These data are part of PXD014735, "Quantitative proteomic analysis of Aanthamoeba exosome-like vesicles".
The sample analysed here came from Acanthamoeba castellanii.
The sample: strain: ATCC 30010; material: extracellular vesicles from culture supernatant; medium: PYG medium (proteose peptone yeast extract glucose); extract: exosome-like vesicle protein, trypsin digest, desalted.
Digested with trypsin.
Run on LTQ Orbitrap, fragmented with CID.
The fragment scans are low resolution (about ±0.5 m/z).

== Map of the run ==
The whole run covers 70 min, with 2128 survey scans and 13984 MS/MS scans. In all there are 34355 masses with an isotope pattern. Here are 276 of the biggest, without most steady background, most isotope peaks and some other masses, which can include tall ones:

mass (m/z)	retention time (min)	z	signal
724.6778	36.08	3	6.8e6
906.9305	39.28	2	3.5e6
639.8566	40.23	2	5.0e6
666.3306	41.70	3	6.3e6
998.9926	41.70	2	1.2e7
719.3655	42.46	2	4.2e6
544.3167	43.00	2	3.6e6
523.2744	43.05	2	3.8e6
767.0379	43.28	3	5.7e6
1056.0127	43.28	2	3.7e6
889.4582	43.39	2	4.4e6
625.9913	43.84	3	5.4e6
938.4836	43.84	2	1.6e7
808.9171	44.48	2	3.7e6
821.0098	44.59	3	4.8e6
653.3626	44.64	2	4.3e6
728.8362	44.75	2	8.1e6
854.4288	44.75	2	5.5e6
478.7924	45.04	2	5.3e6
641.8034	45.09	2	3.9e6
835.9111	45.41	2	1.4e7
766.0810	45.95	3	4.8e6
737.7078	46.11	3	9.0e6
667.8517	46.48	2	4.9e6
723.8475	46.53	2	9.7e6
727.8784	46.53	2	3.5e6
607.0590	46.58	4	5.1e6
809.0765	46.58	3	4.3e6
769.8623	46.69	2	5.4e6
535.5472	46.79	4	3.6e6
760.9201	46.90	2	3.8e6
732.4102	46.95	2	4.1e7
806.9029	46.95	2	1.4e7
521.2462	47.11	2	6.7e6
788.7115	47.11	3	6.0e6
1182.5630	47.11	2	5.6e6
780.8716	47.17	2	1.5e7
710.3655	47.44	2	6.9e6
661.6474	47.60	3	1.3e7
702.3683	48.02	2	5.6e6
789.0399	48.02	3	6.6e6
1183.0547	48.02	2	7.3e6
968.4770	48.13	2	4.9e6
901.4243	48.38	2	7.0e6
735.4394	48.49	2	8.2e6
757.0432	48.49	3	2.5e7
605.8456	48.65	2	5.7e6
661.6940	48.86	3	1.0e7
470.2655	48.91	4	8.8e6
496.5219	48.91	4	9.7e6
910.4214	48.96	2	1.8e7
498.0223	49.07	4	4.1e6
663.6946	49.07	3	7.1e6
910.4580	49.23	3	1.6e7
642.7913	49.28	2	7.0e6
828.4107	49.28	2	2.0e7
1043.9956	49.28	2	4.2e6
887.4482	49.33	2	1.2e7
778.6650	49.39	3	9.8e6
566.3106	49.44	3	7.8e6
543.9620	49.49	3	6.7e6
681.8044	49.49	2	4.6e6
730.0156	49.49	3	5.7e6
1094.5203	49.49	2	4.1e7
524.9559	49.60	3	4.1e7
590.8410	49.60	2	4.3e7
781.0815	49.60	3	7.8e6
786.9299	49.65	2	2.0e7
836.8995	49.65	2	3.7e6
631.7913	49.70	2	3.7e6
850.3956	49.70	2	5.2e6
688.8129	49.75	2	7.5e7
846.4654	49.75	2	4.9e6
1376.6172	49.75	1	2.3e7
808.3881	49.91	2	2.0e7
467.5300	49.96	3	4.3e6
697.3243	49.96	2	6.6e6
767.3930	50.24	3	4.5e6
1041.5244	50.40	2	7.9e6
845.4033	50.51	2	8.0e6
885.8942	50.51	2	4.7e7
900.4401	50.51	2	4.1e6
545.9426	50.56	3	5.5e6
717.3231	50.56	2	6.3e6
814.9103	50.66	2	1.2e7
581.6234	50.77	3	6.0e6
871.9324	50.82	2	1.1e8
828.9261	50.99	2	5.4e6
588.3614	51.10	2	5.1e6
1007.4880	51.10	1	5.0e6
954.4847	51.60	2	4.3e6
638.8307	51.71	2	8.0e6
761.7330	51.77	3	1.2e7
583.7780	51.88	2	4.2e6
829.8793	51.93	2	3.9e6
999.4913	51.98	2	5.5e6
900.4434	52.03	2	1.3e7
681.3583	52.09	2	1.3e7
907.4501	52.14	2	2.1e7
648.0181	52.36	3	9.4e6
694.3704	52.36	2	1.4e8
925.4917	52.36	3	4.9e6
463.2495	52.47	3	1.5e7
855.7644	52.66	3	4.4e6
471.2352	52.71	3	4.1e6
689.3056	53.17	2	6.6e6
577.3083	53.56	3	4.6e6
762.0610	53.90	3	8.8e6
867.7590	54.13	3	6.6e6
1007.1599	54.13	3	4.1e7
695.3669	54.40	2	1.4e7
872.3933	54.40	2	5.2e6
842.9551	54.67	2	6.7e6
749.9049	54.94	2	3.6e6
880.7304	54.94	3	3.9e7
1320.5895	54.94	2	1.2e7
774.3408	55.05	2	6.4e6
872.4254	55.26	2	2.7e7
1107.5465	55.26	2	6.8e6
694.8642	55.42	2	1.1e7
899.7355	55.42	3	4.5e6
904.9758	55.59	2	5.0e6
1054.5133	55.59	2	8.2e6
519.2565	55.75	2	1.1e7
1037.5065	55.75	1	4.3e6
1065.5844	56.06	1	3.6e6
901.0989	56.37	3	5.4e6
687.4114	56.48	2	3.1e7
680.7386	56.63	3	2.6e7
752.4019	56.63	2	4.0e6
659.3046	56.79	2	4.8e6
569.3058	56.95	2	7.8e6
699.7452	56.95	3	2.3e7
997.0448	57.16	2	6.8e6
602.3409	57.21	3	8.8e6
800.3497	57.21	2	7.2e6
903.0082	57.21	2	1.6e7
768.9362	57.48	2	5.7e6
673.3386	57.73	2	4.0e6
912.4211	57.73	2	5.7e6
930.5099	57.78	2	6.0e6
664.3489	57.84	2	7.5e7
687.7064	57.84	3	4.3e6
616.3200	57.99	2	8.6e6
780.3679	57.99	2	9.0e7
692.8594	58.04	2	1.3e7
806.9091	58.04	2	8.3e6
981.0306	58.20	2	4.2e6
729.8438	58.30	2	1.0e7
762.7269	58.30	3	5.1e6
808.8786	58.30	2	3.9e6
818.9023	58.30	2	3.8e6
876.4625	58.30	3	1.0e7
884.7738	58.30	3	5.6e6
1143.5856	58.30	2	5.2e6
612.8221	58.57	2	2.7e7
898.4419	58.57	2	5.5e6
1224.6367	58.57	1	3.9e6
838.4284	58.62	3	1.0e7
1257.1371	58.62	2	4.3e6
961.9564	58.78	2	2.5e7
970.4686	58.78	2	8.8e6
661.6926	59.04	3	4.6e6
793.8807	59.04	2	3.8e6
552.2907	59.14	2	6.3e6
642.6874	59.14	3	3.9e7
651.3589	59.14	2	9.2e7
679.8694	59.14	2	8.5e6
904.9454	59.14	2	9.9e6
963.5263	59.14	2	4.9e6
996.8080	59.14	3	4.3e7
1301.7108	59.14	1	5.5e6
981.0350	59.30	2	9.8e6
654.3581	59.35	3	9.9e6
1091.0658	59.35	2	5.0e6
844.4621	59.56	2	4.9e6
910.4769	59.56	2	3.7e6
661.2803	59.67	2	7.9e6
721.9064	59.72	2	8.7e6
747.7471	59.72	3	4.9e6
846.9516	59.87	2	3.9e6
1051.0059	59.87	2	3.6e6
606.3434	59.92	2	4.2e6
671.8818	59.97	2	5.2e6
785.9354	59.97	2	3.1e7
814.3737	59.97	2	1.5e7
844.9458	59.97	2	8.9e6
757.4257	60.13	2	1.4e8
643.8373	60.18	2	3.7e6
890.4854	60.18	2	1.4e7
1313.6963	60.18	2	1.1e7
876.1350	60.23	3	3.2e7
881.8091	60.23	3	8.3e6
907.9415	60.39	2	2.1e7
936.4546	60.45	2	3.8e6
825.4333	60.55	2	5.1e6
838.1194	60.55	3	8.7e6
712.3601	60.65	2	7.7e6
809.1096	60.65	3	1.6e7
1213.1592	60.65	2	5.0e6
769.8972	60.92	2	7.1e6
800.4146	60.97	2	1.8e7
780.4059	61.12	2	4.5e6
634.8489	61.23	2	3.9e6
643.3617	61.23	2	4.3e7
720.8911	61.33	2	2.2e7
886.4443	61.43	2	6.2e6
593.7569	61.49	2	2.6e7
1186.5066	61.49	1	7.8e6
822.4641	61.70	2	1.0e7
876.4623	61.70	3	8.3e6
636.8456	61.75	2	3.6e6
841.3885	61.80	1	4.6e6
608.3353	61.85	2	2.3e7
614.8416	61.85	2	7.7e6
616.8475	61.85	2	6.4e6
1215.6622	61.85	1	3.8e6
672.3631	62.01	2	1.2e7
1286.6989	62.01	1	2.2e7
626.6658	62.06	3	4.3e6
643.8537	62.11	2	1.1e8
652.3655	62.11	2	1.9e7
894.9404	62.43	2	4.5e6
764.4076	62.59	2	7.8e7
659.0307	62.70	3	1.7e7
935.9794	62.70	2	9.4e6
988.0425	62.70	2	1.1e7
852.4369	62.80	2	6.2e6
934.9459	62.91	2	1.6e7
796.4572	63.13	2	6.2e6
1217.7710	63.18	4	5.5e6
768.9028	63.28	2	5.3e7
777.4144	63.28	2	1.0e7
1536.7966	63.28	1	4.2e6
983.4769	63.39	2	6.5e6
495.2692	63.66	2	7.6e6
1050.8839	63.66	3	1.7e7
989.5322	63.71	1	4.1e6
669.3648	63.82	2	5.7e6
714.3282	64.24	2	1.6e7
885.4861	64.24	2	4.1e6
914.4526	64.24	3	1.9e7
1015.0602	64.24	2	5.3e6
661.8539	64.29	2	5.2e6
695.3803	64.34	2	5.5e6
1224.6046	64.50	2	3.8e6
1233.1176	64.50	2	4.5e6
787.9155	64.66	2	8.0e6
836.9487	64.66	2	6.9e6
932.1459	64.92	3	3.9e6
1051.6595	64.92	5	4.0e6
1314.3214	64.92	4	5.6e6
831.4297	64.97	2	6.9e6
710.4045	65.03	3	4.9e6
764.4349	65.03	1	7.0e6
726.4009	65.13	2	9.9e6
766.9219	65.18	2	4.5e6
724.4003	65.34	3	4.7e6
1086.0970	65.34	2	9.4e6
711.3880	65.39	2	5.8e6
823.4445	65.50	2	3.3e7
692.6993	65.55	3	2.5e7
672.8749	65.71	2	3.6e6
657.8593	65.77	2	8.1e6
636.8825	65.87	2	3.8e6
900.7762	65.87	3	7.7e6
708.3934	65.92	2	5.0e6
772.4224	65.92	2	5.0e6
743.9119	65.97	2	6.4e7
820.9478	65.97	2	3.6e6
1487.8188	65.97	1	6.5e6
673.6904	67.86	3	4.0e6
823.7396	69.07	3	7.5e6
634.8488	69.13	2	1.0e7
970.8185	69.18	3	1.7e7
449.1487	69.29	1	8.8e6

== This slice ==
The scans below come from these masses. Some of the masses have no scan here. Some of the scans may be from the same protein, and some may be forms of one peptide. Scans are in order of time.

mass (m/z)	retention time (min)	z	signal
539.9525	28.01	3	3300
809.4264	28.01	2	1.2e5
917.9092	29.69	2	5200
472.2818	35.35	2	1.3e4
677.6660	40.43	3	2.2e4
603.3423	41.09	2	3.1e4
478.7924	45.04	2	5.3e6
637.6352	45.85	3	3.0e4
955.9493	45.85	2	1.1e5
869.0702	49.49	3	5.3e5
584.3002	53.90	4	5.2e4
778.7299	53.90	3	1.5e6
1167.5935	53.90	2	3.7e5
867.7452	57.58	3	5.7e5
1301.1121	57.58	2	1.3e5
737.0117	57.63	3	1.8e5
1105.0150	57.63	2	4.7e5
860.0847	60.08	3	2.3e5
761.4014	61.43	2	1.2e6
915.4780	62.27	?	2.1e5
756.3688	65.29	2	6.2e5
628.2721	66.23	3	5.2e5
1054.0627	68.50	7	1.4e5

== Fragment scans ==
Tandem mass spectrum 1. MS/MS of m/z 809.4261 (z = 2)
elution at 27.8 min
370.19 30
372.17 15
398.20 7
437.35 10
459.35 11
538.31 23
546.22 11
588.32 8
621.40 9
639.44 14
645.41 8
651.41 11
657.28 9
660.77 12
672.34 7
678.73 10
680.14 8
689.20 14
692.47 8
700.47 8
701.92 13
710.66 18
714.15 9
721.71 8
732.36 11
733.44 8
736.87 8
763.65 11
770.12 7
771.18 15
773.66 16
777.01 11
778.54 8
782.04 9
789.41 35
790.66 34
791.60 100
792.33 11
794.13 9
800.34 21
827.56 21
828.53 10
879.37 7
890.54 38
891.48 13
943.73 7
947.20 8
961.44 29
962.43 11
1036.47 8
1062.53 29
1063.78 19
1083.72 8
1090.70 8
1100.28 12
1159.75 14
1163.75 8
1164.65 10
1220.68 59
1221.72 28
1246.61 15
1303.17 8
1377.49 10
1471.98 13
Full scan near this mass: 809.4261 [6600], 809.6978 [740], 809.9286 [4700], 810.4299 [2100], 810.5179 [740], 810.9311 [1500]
Match: GALGVGTTATGSVSSPQK (confidence 99%)
Marked peaks: 370.19 = a5, 372.17 = y3, 398.20 = b5, 437.35 = b6-H2O, 459.35 = y4, 538.31 = b7-H2O, 546.22 = y5, 639.44 = b8-H2O, 645.41 = y6, 657.28 = b8, 689.20 = y15^2+, 700.47 = a9, 732.36 = y7, 789.41 = y8, 800.34 = precursor-H2O^2+, 890.54 = y9, 891.48 = y9 isotope, 943.73 = y10-H2O, 961.44 = y10, 962.43 = y10 isotope, 1062.53 = y11, 1159.75 = b14, 1163.75 = y12, 1220.68 = y13, 1221.72 = y13 isotope, 1246.61 = b15

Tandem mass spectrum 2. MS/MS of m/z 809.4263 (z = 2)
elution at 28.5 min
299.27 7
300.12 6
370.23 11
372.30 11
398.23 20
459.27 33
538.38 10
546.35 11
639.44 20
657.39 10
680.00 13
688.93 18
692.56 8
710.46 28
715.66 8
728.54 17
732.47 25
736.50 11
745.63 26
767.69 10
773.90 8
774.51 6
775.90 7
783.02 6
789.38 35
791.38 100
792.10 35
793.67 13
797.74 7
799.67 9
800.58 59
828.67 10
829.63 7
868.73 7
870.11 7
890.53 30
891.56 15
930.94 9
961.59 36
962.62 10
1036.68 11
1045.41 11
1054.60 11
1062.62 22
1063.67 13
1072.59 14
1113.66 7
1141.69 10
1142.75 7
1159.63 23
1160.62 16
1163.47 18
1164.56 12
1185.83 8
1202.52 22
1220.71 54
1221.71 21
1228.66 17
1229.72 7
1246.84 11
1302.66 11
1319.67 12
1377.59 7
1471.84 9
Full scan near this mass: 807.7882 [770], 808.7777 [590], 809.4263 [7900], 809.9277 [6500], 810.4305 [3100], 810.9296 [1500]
The same precursor as scan 1. Recurring here: scan 1's y5, y7, y8, y9, y10, y11, y13 and y15^2+.
Match: GALGVGTTATGSVSSPQK (confidence 99%)
Marked peaks: 299.27 = b4, 370.23 = a5, 372.30 = y3, 398.23 = b5, 459.27 = y4, 538.38 = b7-H2O, 546.35 = y5, 639.44 = b8-H2O, 657.39 = b8, 680.00 = y15-H2O^2+, 688.93 = y15^2+, 710.46 = b9-H2O, 728.54 = b9, 732.47 = y7, 745.63 = y16^2+, 789.38 = y8, 800.58 = precursor-H2O^2+, 890.53 = y9, 891.56 = y9 isotope, 961.59 = y10, 962.62 = y10 isotope, 1054.60 = b13-H2O, 1062.62 = y11, 1063.67 = y11 isotope, 1072.59 = b13, 1141.69 = b14-H2O, 1142.75 = b14-H2O isotope, 1159.63 = b14, 1160.62 = b14 isotope, 1220.71 = y13, 1221.71 = y13 isotope, 1228.66 = b15-H2O, 1229.72 = b15-H2O isotope, 1302.66 = y14-NH3, 1319.67 = y14, 1471.84 = b17 or y16-H2O

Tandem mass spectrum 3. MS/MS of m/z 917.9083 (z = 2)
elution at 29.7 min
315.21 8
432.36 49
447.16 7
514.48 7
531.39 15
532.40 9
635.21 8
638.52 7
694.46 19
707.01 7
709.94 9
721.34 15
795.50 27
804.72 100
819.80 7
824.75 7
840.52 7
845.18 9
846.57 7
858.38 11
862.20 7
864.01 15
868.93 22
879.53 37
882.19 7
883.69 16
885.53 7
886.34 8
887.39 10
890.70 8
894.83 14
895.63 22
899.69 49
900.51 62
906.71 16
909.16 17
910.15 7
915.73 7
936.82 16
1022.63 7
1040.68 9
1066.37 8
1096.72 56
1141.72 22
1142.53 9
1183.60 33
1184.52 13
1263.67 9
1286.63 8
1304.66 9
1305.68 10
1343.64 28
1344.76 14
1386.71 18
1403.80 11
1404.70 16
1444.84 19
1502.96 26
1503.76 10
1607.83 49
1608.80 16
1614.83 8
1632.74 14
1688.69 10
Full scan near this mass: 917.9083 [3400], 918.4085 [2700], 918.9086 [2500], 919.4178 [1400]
Match: VQYTC[Carbamidomethyl]SGC[Carbamidomethyl]GQYVVEGK (confidence 99%)
Marked peaks: 315.21 = y3-H2O, 432.36 = y4, 514.48 = y5-NH3, 531.39 = y5, 635.21 = b5-NH3, 694.46 = y6, 721.34 = b6-H2O, 795.50 = y14-H2O^2+, 804.72 = y14^2+, 879.53 = y8, 909.16 = precursor-H2O^2+, 1022.63 = y9-NH3, 1096.72 = y10, 1183.60 = y11, 1184.52 = y11 isotope, 1286.63 = b11-H2O, 1304.66 = b11, 1343.64 = y12, 1344.76 = y12 isotope, 1386.71 = b12-NH3, 1403.80 = b12, 1444.84 = y13, 1607.83 = y14, 1608.80 = y14 isotope, 1614.83 = b14-NH3, 1688.69 = b15

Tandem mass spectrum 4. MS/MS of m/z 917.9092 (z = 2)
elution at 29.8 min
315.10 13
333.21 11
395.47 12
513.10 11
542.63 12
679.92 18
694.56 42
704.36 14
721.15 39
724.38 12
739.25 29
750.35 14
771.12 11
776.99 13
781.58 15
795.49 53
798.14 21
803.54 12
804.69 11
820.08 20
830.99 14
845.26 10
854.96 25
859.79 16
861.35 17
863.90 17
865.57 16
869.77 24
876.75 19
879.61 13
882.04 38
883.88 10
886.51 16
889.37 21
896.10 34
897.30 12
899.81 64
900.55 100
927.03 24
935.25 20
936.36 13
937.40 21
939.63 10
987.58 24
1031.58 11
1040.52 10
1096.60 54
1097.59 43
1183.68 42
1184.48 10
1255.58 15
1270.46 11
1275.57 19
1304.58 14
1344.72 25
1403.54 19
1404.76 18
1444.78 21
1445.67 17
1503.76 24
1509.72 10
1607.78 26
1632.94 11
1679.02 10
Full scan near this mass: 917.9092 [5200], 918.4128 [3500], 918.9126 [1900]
Same precursor as scan 3 and at about the same time. Recurring here: scan 3's b11, b12, y6, y8, y10, y11, y13 and y14.
Match: VQYTC[Carbamidomethyl]SGC[Carbamidomethyl]GQYVVEGK (confidence 99%)
Marked peaks: 333.21 = y3, 694.56 = y6, 739.25 = b6, 795.49 = y14-H2O^2+, 879.61 = y8, 1096.60 = y10, 1097.59 = y10 isotope, 1183.68 = y11, 1304.58 = b11, 1403.54 = b12, 1444.78 = y13, 1445.67 = y13 isotope, 1607.78 = y14

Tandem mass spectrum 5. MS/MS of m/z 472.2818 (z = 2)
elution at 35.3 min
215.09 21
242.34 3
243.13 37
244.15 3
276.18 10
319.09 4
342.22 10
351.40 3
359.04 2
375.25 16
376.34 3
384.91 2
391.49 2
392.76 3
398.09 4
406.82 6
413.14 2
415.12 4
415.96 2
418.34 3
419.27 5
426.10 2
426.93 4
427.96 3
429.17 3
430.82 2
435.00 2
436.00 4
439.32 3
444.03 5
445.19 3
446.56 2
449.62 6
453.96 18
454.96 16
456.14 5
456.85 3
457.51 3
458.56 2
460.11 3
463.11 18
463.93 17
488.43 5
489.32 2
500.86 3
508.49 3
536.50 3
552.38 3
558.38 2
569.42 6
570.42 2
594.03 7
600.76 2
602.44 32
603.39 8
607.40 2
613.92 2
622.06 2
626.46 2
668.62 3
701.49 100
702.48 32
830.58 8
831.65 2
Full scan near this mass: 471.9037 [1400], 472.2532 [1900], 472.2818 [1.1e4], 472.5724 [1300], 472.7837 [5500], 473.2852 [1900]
Match: IEVNLVTR (confidence 99%)
Marked peaks: 215.09 = a2, 243.13 = b2, 276.18 = y2, 342.22 = b3, 375.25 = y3, 376.34 = y3 isotope, 439.32 = b4-NH3, 463.11 = precursor-H2O^2+, 488.43 = y4, 552.38 = b5-NH3, 569.42 = b5, 570.42 = b5 isotope, 602.44 = y5, 603.39 = y5 isotope, 701.49 = y6, 702.48 = y6 isotope, 830.58 = y7, 831.65 = y7 isotope

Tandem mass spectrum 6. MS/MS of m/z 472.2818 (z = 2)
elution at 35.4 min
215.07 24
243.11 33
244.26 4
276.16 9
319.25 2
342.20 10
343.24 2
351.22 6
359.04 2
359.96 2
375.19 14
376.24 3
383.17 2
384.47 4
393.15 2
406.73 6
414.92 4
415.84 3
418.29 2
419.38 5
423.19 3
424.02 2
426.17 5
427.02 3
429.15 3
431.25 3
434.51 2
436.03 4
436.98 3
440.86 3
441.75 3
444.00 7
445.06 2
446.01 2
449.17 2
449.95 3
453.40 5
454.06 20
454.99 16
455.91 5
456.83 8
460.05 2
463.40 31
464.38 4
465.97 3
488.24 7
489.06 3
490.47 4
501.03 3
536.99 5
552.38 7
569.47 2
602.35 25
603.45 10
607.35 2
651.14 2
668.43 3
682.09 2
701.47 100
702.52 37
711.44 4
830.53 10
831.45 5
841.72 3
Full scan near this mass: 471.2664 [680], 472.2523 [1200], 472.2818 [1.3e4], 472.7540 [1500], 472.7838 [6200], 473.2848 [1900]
Same precursor as scan 5 and at about the same time. The peaks in common include scan 5's b2, b3, y2, y3, y4, y5, y6 and y7.
Match: IEVNLVTR (confidence 99%)
Marked peaks: 215.07 = a2, 243.11 = b2, 276.16 = y2, 342.20 = b3, 375.19 = y3, 376.24 = y3 isotope, 463.40 = precursor-H2O^2+, 488.24 = y4, 552.38 = b5-NH3, 602.35 = y5, 603.45 = y5 isotope, 668.43 = b6, 701.47 = y6, 702.52 = y6 isotope, 830.53 = y7, 831.45 = y7 isotope

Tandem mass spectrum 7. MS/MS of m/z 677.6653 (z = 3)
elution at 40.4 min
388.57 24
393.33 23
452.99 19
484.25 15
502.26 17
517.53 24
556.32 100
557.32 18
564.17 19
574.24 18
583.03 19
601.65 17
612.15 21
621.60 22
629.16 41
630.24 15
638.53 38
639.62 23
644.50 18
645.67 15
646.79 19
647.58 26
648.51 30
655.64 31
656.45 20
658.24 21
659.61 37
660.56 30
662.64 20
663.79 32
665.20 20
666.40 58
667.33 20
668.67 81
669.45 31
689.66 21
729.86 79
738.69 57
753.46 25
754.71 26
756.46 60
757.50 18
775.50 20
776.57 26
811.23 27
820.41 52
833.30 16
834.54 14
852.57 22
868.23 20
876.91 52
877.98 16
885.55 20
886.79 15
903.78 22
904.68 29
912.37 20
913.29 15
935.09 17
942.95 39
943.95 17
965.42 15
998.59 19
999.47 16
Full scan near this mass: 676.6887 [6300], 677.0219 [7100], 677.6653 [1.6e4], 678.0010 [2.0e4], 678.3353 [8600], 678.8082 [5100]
Match: AHPSVALVEENQSIYMDK (confidence 99%)
Marked peaks: 388.57 = b8^2+, 393.33 = y3 or b4, 452.99 = b9^2+, 517.53 = b10^2+, 556.32 = y4, 557.32 = y4 isotope, 629.16 = y10^2+, 638.53 = b12^2+, 738.69 = b14^2+, 756.46 = y6, 775.50 = b8, 885.55 = b16^2+, 904.68 = b9, 912.37 = y16^2+, 942.95 = b17^2+, 998.59 = y8

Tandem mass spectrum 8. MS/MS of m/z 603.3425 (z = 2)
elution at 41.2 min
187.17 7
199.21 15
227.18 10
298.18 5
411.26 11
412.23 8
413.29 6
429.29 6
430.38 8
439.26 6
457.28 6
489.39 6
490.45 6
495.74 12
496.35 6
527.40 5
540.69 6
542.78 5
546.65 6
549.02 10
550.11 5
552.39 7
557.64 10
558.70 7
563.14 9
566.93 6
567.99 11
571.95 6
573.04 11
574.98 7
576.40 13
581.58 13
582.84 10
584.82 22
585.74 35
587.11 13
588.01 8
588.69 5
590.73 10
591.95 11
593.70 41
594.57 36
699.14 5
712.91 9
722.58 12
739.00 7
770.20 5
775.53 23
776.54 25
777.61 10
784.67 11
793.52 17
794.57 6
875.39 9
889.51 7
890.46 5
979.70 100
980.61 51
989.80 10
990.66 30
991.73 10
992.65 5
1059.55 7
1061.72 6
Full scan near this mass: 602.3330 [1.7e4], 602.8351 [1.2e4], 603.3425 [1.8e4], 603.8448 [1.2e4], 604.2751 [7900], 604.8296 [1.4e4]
Match: LIGEAEYVIAK (confidence 99%)
Marked peaks: 199.21 = a2, 227.18 = b2, 430.38 = y4, 576.40 = y5-NH3, 593.70 = y5, 722.58 = y6, 775.53 = y7-H2O, 776.54 = b7, 777.61 = b7 isotope, 793.52 = y7, 794.57 = y7 isotope, 875.39 = b8, 979.70 = y9, 980.61 = y9 isotope, 1059.55 = b10

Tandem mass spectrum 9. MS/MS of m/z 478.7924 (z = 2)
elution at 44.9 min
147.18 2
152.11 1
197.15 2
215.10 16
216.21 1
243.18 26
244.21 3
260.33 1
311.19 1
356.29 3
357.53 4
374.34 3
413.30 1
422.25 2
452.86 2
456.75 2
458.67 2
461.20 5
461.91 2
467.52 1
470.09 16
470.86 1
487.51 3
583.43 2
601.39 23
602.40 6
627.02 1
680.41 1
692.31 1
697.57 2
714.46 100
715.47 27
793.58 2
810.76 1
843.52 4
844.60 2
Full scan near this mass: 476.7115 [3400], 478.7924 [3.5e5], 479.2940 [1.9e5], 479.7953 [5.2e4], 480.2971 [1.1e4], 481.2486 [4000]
Match: LEININIK (confidence 50%) / LEINLNIK (confidence 50%)
The sequence fits with Ile and with Leu.
Marked peaks (first sequence): 147.18 = y1, 215.10 = a2, 243.18 = b2, 374.34 = y3, 470.09 = precursor-H2O^2+, 487.51 = y4, 601.39 = y5, 602.40 = y5 isotope, 714.46 = y6, 715.47 = y6 isotope, 843.52 = y7, 844.60 = y7 isotope

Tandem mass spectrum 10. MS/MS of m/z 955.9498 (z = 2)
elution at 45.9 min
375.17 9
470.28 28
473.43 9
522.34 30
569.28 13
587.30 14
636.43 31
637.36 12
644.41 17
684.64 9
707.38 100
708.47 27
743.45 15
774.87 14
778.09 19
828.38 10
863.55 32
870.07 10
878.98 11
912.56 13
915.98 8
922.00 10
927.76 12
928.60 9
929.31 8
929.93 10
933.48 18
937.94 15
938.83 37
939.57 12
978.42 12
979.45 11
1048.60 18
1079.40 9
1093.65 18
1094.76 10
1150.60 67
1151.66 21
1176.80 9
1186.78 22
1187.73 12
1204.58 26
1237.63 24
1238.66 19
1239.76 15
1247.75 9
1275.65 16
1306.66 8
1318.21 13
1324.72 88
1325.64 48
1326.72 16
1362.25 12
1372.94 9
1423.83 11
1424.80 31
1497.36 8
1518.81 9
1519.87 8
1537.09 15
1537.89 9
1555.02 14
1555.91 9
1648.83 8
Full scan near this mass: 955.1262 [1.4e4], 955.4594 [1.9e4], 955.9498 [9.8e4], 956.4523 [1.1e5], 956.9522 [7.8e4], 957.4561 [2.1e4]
Match: GVSIMVSSGDDGVANFEAR (confidence 99%)
Marked peaks: 375.17 = y3, 470.28 = b5-H2O, 522.34 = y4, 587.30 = b6, 636.43 = y5, 637.36 = y5 isotope, 707.38 = y6, 708.47 = y6 isotope, 743.45 = b8-H2O, 778.09 = y15^2+, 863.55 = y8, 927.76 = y18^2+, 933.48 = b10, 978.42 = y9, 1048.60 = b11, 1093.65 = y10, 1094.76 = y10 isotope, 1150.60 = y11, 1151.66 = y11 isotope, 1204.58 = b13, 1237.63 = y12, 1238.66 = y12 isotope, 1275.65 = b14, 1306.66 = y13-H2O, 1324.72 = y13, 1325.64 = y13 isotope, 1423.83 = y14, 1518.81 = b16-H2O, 1519.87 = b16-H2O isotope, 1648.83 = b17-NH3

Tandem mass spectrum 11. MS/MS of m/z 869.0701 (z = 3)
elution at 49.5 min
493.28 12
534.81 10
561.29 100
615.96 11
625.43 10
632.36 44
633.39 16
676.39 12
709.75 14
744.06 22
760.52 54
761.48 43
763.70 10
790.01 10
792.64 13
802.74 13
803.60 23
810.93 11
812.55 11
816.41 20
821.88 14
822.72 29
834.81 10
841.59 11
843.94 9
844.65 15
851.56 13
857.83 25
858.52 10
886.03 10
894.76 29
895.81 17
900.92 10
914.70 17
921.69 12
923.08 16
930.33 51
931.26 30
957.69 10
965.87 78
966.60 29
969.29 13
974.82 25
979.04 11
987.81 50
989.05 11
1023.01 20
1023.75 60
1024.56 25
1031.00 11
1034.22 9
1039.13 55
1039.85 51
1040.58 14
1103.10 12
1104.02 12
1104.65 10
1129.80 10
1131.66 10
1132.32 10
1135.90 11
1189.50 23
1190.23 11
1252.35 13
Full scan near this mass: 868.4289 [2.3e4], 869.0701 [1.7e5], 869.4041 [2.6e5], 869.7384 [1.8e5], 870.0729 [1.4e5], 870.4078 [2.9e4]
Match: IDDGQFAATMHGLNC[Carbamidomethyl]TLQAPSAMR (confidence 99%)
Marked peaks: 561.29 = y5, 632.36 = y6, 633.39 = y6 isotope, 676.39 = b6, 760.52 = y7, 816.41 = b15^2+, 843.94 = y15^2+, 894.76 = y16^2+, 930.33 = y17^2+, 965.87 = y18^2+, 987.81 = b18^2+, 1023.01 = b19^2+, 1039.13 = y19^2+, 1103.10 = y20^2+, 1131.66 = y21^2+, 1189.50 = y22^2+

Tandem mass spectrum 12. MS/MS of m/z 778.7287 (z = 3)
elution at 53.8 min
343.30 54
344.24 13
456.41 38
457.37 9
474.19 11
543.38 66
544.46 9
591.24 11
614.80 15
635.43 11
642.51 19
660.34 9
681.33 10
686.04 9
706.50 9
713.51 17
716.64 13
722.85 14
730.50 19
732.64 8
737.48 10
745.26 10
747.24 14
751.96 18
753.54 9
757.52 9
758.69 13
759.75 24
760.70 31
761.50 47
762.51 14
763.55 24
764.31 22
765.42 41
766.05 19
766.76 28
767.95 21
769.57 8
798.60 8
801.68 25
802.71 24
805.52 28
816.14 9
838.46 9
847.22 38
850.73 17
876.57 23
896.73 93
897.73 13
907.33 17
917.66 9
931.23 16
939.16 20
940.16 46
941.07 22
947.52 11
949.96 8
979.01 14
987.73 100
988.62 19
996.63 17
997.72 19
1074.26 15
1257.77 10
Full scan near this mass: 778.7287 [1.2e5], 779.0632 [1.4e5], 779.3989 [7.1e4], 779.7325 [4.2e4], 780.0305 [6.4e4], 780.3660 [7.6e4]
Match: VDGSYIAVAAGQEVTC[Carbamidomethyl]AVSLPAR (confidence 99%)
Marked peaks: 343.30 = y3, 456.41 = y4, 457.37 = y4 isotope, 543.38 = y5, 544.46 = y5 isotope, 635.43 = b6, 642.51 = y6, 706.50 = b7, 713.51 = y7, 765.42 = y15^2+, 805.52 = b8, 847.22 = b17^2+, 850.73 = y17^2+, 876.57 = b9, 896.73 = b18^2+, 907.33 = y18^2+, 931.23 = b19-H2O^2+, 940.16 = b19^2+, 947.52 = b10, 987.73 = b20-H2O^2+, 996.63 = b20^2+

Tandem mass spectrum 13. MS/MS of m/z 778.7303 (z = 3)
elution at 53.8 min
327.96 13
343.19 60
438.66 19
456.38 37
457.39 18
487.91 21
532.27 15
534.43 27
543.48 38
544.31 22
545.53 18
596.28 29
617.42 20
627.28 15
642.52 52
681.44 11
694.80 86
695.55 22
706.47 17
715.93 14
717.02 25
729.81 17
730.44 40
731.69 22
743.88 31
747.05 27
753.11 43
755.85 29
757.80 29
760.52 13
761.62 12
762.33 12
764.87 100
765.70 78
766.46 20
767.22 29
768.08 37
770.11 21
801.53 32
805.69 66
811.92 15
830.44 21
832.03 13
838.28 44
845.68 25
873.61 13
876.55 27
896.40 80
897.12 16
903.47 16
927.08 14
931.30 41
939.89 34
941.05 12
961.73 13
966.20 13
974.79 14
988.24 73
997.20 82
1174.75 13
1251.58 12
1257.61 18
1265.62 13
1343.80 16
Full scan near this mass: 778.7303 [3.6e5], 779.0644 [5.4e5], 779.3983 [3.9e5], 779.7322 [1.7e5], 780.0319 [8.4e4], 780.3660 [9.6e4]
The same precursor as scan 12 and at about the same time. Recurring here: that scan's b7, b9, b18^2+, b19^2+, y3, y4, y5 and y6.
Match: VDGSYIAVAAGQEVTC[Carbamidomethyl]AVSLPAR (confidence 99%)
Marked peaks: 343.19 = y3, 456.38 = y4, 487.91 = y9^2+, 543.48 = y5, 617.42 = b6-H2O, 642.52 = y6, 694.80 = y13^2+, 695.55 = y7-H2O, 706.47 = b7, 838.28 = b17-H2O^2+, 873.61 = y8, 876.55 = b9, 896.40 = b18^2+, 931.30 = b19-H2O^2+, 939.89 = b19^2+

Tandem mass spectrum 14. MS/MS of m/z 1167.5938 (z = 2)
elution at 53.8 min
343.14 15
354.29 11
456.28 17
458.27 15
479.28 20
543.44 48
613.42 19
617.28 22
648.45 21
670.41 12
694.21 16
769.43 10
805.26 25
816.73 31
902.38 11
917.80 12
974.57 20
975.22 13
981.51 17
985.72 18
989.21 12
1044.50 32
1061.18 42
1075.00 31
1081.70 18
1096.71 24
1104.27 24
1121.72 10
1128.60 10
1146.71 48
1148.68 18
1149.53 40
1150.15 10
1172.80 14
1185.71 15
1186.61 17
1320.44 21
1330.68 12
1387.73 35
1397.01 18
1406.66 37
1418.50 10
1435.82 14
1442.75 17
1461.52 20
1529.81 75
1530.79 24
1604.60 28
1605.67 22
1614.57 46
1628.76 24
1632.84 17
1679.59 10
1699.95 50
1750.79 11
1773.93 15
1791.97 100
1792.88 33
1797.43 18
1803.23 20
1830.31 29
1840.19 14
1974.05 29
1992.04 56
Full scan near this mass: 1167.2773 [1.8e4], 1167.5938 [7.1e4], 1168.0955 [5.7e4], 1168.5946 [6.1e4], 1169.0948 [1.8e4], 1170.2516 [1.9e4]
Same neutral mass as scan 13, in a different charge state and at about the same time. Recurring here: that scan's y3, y4 and y5.
Match: VDGSYIAVAAGQEVTC[Carbamidomethyl]AVSLPAR (confidence 90%)
Marked peaks: 343.14 = y3, 456.28 = y4, 543.44 = y5, 617.28 = b6-H2O, 974.57 = y9, 1185.71 = y11-NH3, 1330.68 = y12, 1387.73 = y13, 1529.81 = y15, 1530.79 = y15 isotope, 1628.76 = y16, 1699.95 = y17, 1773.93 = b18-H2O, 1791.97 = b18, 1792.88 = b18 isotope, 1974.05 = b20-H2O, 1992.04 = b20

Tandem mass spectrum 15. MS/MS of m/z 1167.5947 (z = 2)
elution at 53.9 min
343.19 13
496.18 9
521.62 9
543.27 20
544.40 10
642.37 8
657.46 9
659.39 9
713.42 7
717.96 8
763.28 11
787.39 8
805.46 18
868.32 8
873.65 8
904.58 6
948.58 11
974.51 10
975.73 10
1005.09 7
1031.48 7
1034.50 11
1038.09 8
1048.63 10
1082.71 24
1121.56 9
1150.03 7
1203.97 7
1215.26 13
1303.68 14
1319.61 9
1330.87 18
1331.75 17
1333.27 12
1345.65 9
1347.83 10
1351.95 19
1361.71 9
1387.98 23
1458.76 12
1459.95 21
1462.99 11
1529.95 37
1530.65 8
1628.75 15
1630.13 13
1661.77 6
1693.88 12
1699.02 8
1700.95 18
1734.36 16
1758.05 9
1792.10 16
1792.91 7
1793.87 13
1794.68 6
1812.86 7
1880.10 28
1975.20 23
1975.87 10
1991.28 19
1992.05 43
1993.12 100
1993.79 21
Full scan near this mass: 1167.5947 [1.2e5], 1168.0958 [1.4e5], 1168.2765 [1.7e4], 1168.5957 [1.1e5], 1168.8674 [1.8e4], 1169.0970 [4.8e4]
The same precursor as scan 14 and at about the same time. Shared peaks include scan 14's b20, y3, y5, y9, y12, y13, y15 and y16.
Match: VDGSYIAVAAGQEVTC[Carbamidomethyl]AVSLPAR (confidence 99%)
Marked peaks: 343.19 = y3, 543.27 = y5, 642.37 = y6, 713.42 = y7, 787.39 = b8-H2O, 805.46 = b8, 873.65 = y8, 974.51 = y9, 1330.87 = y12, 1331.75 = y12 isotope, 1387.98 = y13, 1458.76 = y14, 1529.95 = y15, 1628.75 = y16, 1792.10 = b18, 1792.91 = b18 isotope, 1812.86 = y18, 1975.87 = y19, 1992.05 = b20

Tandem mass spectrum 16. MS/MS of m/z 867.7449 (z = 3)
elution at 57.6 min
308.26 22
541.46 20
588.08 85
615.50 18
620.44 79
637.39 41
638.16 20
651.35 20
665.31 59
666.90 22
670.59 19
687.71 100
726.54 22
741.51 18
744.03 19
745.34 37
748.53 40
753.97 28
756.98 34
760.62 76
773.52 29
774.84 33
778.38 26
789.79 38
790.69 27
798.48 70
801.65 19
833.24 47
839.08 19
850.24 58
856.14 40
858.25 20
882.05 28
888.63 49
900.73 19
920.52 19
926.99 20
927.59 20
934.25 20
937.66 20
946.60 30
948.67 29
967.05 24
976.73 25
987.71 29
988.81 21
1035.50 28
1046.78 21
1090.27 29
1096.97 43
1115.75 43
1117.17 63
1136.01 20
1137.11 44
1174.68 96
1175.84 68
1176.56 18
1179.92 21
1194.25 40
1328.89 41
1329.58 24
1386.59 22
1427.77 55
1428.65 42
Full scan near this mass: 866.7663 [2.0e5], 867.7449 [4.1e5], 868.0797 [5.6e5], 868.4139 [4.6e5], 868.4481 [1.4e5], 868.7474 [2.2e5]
Match: DFC[Carbamidomethyl]EVSTQDFVVPVYQQLDSPK (confidence 90%)
Marked peaks: 541.46 = y5-H2O, 588.08 = y10^2+, 637.39 = y11^2+, 651.35 = b5, 670.59 = y6-NH3, 687.71 = y6, 760.62 = y13^2+, 882.05 = y15^2+, 1090.27 = y19^2+, 1174.68 = y10, 1175.84 = y10 isotope, 1179.92 = b20^2+, 1328.89 = b11, 1427.77 = b12, 1428.65 = b12 isotope

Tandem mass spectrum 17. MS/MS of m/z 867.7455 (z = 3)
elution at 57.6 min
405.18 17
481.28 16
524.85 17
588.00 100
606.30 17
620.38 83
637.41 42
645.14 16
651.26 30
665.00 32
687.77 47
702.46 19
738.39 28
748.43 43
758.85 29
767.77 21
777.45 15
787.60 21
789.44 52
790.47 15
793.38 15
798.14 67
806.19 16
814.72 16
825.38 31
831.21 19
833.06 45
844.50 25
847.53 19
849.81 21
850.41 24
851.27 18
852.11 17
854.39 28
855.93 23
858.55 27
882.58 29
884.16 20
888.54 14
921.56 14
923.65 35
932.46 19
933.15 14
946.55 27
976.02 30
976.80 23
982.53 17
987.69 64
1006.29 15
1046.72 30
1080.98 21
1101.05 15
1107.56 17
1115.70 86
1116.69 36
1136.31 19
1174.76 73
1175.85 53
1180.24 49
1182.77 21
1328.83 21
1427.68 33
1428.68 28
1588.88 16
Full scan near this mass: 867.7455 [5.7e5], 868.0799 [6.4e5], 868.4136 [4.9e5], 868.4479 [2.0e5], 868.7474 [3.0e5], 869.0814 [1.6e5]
Same precursor as scan 16 and at about the same time. The peaks in common include that scan's b5, b11, b12, y10, y10^2+ and y11^2+.
Match: DFC[Carbamidomethyl]EVSTQDFVVPVYQQLDSPK (confidence 60%)
Marked peaks: 405.18 = b3-H2O, 588.00 = y10^2+, 637.41 = y11^2+, 651.26 = b5, 665.00 = b11^2+, 738.39 = b6, 932.46 = y16^2+, 976.02 = y17^2+, 1136.31 = b19^2+, 1174.76 = y10, 1175.85 = y10 isotope, 1328.83 = b11, 1427.68 = b12, 1428.68 = b12 isotope

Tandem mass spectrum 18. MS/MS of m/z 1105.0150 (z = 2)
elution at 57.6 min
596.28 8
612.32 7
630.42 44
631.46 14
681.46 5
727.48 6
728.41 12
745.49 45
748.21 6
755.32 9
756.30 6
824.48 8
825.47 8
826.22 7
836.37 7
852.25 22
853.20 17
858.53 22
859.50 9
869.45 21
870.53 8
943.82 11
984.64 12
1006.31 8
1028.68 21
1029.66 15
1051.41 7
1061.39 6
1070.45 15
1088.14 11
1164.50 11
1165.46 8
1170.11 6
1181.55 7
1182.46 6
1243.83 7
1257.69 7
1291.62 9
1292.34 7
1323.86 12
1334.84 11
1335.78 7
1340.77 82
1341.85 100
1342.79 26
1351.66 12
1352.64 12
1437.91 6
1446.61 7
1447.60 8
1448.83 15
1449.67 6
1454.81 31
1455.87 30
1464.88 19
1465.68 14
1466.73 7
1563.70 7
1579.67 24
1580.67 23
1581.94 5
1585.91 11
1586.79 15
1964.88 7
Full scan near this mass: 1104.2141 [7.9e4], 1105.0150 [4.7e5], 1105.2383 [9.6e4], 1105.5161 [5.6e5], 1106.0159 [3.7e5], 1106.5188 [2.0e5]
Match: YC[Carbamidomethyl]NWMNPSQGIIDPTWVK (confidence 99%)
Marked peaks: 596.28 = a4, 612.32 = y5-H2O, 630.42 = y5, 631.46 = y5 isotope, 745.49 = y6, 755.32 = b5, 852.25 = b6-NH3, 858.53 = y7, 859.50 = y7 isotope, 869.45 = b6, 870.53 = b6 isotope, 943.82 = y16^2+, 1028.68 = y9, 1029.66 = y9 isotope, 1164.50 = b9-NH3, 1165.46 = b9-NH3 isotope, 1181.55 = b9, 1182.46 = b9 isotope, 1243.83 = y11, 1323.86 = y12-NH3, 1340.77 = y12, 1351.66 = b11, 1352.64 = b11 isotope, 1437.91 = y13-NH3, 1446.61 = b12-H2O, 1447.60 = b12-NH3, 1454.81 = y13, 1455.87 = y13 isotope, 1579.67 = b13, 1580.67 = b13 isotope, 1585.91 = y14

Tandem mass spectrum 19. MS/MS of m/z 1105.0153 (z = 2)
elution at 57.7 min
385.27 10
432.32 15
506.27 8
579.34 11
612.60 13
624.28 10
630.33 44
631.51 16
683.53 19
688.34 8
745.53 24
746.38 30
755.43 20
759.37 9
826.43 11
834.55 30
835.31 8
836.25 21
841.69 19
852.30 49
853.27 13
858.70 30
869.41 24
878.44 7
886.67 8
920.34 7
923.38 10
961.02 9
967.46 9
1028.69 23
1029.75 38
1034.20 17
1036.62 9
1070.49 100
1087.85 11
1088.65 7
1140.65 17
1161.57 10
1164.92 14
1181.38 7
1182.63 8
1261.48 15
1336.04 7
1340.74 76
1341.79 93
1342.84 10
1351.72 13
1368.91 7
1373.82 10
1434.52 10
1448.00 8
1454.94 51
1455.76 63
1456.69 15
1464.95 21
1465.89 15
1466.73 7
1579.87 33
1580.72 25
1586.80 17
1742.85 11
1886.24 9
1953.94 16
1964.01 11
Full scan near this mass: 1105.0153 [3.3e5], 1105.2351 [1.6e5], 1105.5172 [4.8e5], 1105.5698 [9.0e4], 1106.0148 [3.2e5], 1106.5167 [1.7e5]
Same precursor as scan 18 and at about the same time. Recurring here: that scan's b11, b13, y5, y6, y7, y9, y12 and y13.
Match: YC[Carbamidomethyl]NWMNPSQGIIDPTWVK (confidence 99%)
Marked peaks: 432.32 = y3, 612.60 = y5-H2O, 624.28 = b4, 630.33 = y5, 631.51 = y5 isotope, 745.53 = y6, 755.43 = b5, 841.69 = y7-NH3 or a6, 852.30 = b6-NH3, 853.27 = b6-NH3 isotope, 858.70 = y7, 869.41 = b6, 886.67 = y15^2+, 1028.69 = y9, 1036.62 = b8-NH3, 1181.38 = b9, 1340.74 = y12, 1351.72 = b11, 1454.94 = y13, 1464.95 = b12, 1465.89 = b12 isotope, 1579.87 = b13, 1580.72 = b13 isotope, 1886.24 = y16, 1964.01 = b16

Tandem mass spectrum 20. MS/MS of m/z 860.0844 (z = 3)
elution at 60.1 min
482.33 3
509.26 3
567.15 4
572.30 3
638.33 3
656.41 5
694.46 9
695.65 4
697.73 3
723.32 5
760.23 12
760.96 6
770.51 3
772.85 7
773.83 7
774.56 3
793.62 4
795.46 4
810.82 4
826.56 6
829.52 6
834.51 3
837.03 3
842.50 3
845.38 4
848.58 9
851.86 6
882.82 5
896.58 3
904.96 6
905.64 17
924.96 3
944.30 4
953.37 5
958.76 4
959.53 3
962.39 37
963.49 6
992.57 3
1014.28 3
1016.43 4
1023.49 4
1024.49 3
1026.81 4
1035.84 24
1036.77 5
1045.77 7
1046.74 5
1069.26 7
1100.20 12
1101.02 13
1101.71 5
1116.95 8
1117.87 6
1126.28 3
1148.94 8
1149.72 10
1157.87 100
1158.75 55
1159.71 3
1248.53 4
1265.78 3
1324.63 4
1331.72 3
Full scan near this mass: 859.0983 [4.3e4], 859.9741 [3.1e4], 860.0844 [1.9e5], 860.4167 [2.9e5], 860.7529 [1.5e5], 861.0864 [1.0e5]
Match: TYDEFNTYLDSLASTYPHLVTK (confidence 90%)
Marked peaks: 509.26 = b4, 656.41 = b5, 694.46 = y6, 695.65 = y6 isotope, 770.51 = b6, 958.76 = y8, 962.39 = y17^2+, 1035.84 = y18^2+, 1045.77 = y9, 1046.74 = y9 isotope, 1100.20 = y19^2+, 1148.94 = y20-H2O^2+, 1157.87 = y20^2+

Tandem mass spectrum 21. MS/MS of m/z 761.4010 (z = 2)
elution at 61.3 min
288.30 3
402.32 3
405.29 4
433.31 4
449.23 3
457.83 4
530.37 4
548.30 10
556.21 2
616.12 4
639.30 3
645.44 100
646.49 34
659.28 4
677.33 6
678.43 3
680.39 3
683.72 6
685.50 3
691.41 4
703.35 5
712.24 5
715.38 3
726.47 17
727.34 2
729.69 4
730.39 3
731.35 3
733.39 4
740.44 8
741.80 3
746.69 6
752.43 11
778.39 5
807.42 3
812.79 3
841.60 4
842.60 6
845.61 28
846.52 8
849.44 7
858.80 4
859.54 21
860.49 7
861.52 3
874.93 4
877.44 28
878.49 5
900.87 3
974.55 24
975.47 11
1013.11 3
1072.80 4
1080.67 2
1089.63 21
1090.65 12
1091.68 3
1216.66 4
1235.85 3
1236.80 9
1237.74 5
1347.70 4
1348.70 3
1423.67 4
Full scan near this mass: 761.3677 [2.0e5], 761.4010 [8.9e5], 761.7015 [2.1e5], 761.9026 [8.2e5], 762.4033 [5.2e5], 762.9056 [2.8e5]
Match: VGEFDESLPFLLR (confidence 99%)
Marked peaks: 288.30 = y2, 405.29 = a4, 433.31 = b4, 548.30 = b5, 645.44 = y5, 646.49 = y5 isotope, 659.28 = b6-H2O, 677.33 = b6, 678.43 = b6 isotope, 752.43 = precursor-H2O^2+, 845.61 = y7, 846.52 = y7 isotope, 849.44 = a8, 859.54 = b8-H2O, 860.49 = b8-H2O isotope, 877.44 = b8, 878.49 = b8 isotope, 974.55 = y8 or b9, 1089.63 = y9, 1090.65 = y9 isotope, 1216.66 = b11-H2O, 1236.80 = y10, 1237.74 = y10 isotope

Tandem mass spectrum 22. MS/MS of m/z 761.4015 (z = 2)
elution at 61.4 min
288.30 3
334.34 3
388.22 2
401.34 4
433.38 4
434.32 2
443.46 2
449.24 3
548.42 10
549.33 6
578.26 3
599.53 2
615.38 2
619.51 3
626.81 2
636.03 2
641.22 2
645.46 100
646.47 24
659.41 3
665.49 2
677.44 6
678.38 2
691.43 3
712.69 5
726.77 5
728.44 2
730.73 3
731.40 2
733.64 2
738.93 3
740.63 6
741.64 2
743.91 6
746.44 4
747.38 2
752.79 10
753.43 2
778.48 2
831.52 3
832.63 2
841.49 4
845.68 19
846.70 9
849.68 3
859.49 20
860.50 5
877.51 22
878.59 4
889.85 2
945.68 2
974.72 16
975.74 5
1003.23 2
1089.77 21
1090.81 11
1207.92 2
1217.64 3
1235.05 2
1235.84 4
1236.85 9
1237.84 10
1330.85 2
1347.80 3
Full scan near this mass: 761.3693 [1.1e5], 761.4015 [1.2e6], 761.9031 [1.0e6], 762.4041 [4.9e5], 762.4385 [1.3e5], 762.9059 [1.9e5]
Same precursor as scan 21 and at about the same time. Recurring here: scan 21's b4, b6, b8, y2, y5, y7, y9 and y10.
Match: VGEFDESLPFLLR (confidence 99%)
Marked peaks: 288.30 = y2, 401.34 = y3, 433.38 = b4, 548.42 = b5 or y4, 645.46 = y5, 646.47 = y5 isotope, 659.41 = b6-H2O, 677.44 = b6, 678.38 = b6 isotope, 740.63 = y6-H2O, 746.44 = b7-H2O, 747.38 = b7-H2O isotope, 752.79 = precursor-H2O^2+, 845.68 = y7, 846.70 = y7 isotope, 859.49 = b8-H2O, 860.50 = b8-H2O isotope, 877.51 = b8, 878.59 = b8 isotope, 974.72 = y8, 975.74 = y8 isotope, 1089.77 = y9, 1090.81 = y9 isotope, 1236.85 = y10

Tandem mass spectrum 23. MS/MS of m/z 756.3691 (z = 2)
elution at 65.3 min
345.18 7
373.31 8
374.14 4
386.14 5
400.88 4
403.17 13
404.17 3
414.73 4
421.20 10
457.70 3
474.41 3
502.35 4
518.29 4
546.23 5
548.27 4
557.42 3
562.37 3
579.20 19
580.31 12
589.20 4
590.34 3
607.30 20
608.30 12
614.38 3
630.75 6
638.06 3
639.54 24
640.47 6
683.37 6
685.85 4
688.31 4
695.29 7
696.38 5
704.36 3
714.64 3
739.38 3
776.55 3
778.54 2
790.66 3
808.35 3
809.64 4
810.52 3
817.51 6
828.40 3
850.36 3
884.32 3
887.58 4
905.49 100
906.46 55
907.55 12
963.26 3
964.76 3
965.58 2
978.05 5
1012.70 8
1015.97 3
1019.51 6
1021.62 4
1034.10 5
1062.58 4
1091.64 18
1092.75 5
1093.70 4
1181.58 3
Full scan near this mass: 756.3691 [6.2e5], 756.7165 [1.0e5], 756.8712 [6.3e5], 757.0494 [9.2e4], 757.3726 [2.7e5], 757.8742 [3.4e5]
Match: FSWWPLFNTGEK (confidence 99%)
Marked peaks: 403.17 = b3-H2O, 404.17 = b3-H2O isotope, 421.20 = b3, 548.27 = y5, 579.20 = a4, 589.20 = b4-H2O, 607.30 = b4, 639.54 = y10^2+, 695.29 = y6, 704.36 = b5, 808.35 = y7, 817.51 = b6, 887.58 = y8-H2O, 905.49 = y8, 906.46 = y8 isotope, 1091.64 = y9, 1092.75 = y9 isotope

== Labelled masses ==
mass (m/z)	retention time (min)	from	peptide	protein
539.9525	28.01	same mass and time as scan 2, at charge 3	GALGVGTTATGSVSSPQK	Regulator of chromosome condensation (RCC1) repeat domain containing protein (L8HF27)
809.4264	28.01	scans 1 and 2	GALGVGTTATGSVSSPQK	Regulator of chromosome condensation (RCC1) repeat domain containing protein (L8HF27)
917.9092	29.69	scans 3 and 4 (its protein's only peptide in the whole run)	VQYTC[Carbamidomethyl]SGC[Carbamidomethyl]GQYVVEGK	Purple acid phosphatase (L8GGG9) (rests on one peptide)
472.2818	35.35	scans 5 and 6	IEVNLVTR	PA domain containing protein (L8GZN2)
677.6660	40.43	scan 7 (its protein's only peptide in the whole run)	AHPSVALVEENQSIYMDK	GON domain-containing protein (L8GKP7) (rests on one peptide)
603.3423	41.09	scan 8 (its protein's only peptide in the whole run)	LIGEAEYVIAK	Carboxypeptidase (L8GMG2) (rests on one peptide)
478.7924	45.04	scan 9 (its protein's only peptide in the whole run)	LEININIK (I or L uncertain)	Uncharacterized protein (L8GZX2) (rests on one peptide)
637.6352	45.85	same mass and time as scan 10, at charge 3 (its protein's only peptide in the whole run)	GVSIMVSSGDDGVANFEAR	Prokumamolisin, activation domain containing protein (L8GR12) (rests on one peptide)
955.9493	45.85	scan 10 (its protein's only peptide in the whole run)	GVSIMVSSGDDGVANFEAR	Prokumamolisin, activation domain containing protein (L8GR12) (rests on one peptide)
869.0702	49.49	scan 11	IDDGQFAATMHGLNC[Carbamidomethyl]TLQAPSAMR	Transmembrane protein (L8GJ95)
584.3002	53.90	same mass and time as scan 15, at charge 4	VDGSYIAVAAGQEVTC[Carbamidomethyl]AVSLPAR	Regulator of chromosome condensation (RCC1) repeat domain containing protein (L8HF27)
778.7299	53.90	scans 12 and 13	VDGSYIAVAAGQEVTC[Carbamidomethyl]AVSLPAR	Regulator of chromosome condensation (RCC1) repeat domain containing protein (L8HF27)
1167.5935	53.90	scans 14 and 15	VDGSYIAVAAGQEVTC[Carbamidomethyl]AVSLPAR	Regulator of chromosome condensation (RCC1) repeat domain containing protein (L8HF27)
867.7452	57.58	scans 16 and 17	DFC[Carbamidomethyl]EVSTQDFVVPVYQQLDSPK	PA domain containing protein (L8GZN2)
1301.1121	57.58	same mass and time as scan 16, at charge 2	DFC[Carbamidomethyl]EVSTQDFVVPVYQQLDSPK	PA domain containing protein (L8GZN2)
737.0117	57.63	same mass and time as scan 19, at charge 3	YC[Carbamidomethyl]NWMNPSQGIIDPTWVK	Neutral ceramidase (L8GFC5)
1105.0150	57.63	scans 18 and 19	YC[Carbamidomethyl]NWMNPSQGIIDPTWVK	Neutral ceramidase (L8GFC5)
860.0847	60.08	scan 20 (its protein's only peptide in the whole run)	TYDEFNTYLDSLASTYPHLVTK	Carboxypeptidase A1, putative (L8GFY8) (rests on one peptide)
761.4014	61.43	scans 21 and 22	VGEFDESLPFLLR	Transmembrane protein (L8GJ95)
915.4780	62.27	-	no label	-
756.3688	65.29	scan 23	FSWWPLFNTGEK	Neutral ceramidase (L8GFC5)
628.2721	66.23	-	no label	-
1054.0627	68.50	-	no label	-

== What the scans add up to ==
- Scans 1, 2, 12, 13, 14 and 15: 2 peptides of Regulator of chromosome condensation (RCC1) repeat domain containing protein (ACA1_069580, L8HF27). These scans cover residues 208-248 of its 711 residues.
- Scans 5, 6 and 16: 2 peptides of PA domain containing protein (ACA1_394860, L8GZN2). These scans cover residues 133-154 and 293-300 of its 544 residues. Scan 17 may belong here too.
- Scans 11, 21 and 22: 2 peptides of Transmembrane protein (ACA1_098020, L8GJ95). These scans cover residues 26-38 and 41-64 of its 237 residues.
- Scans 18, 19 and 23: 2 peptides of Neutral ceramidase (ACA1_362720, L8GFC5). These scans cover residues 53-82 of its 491 residues.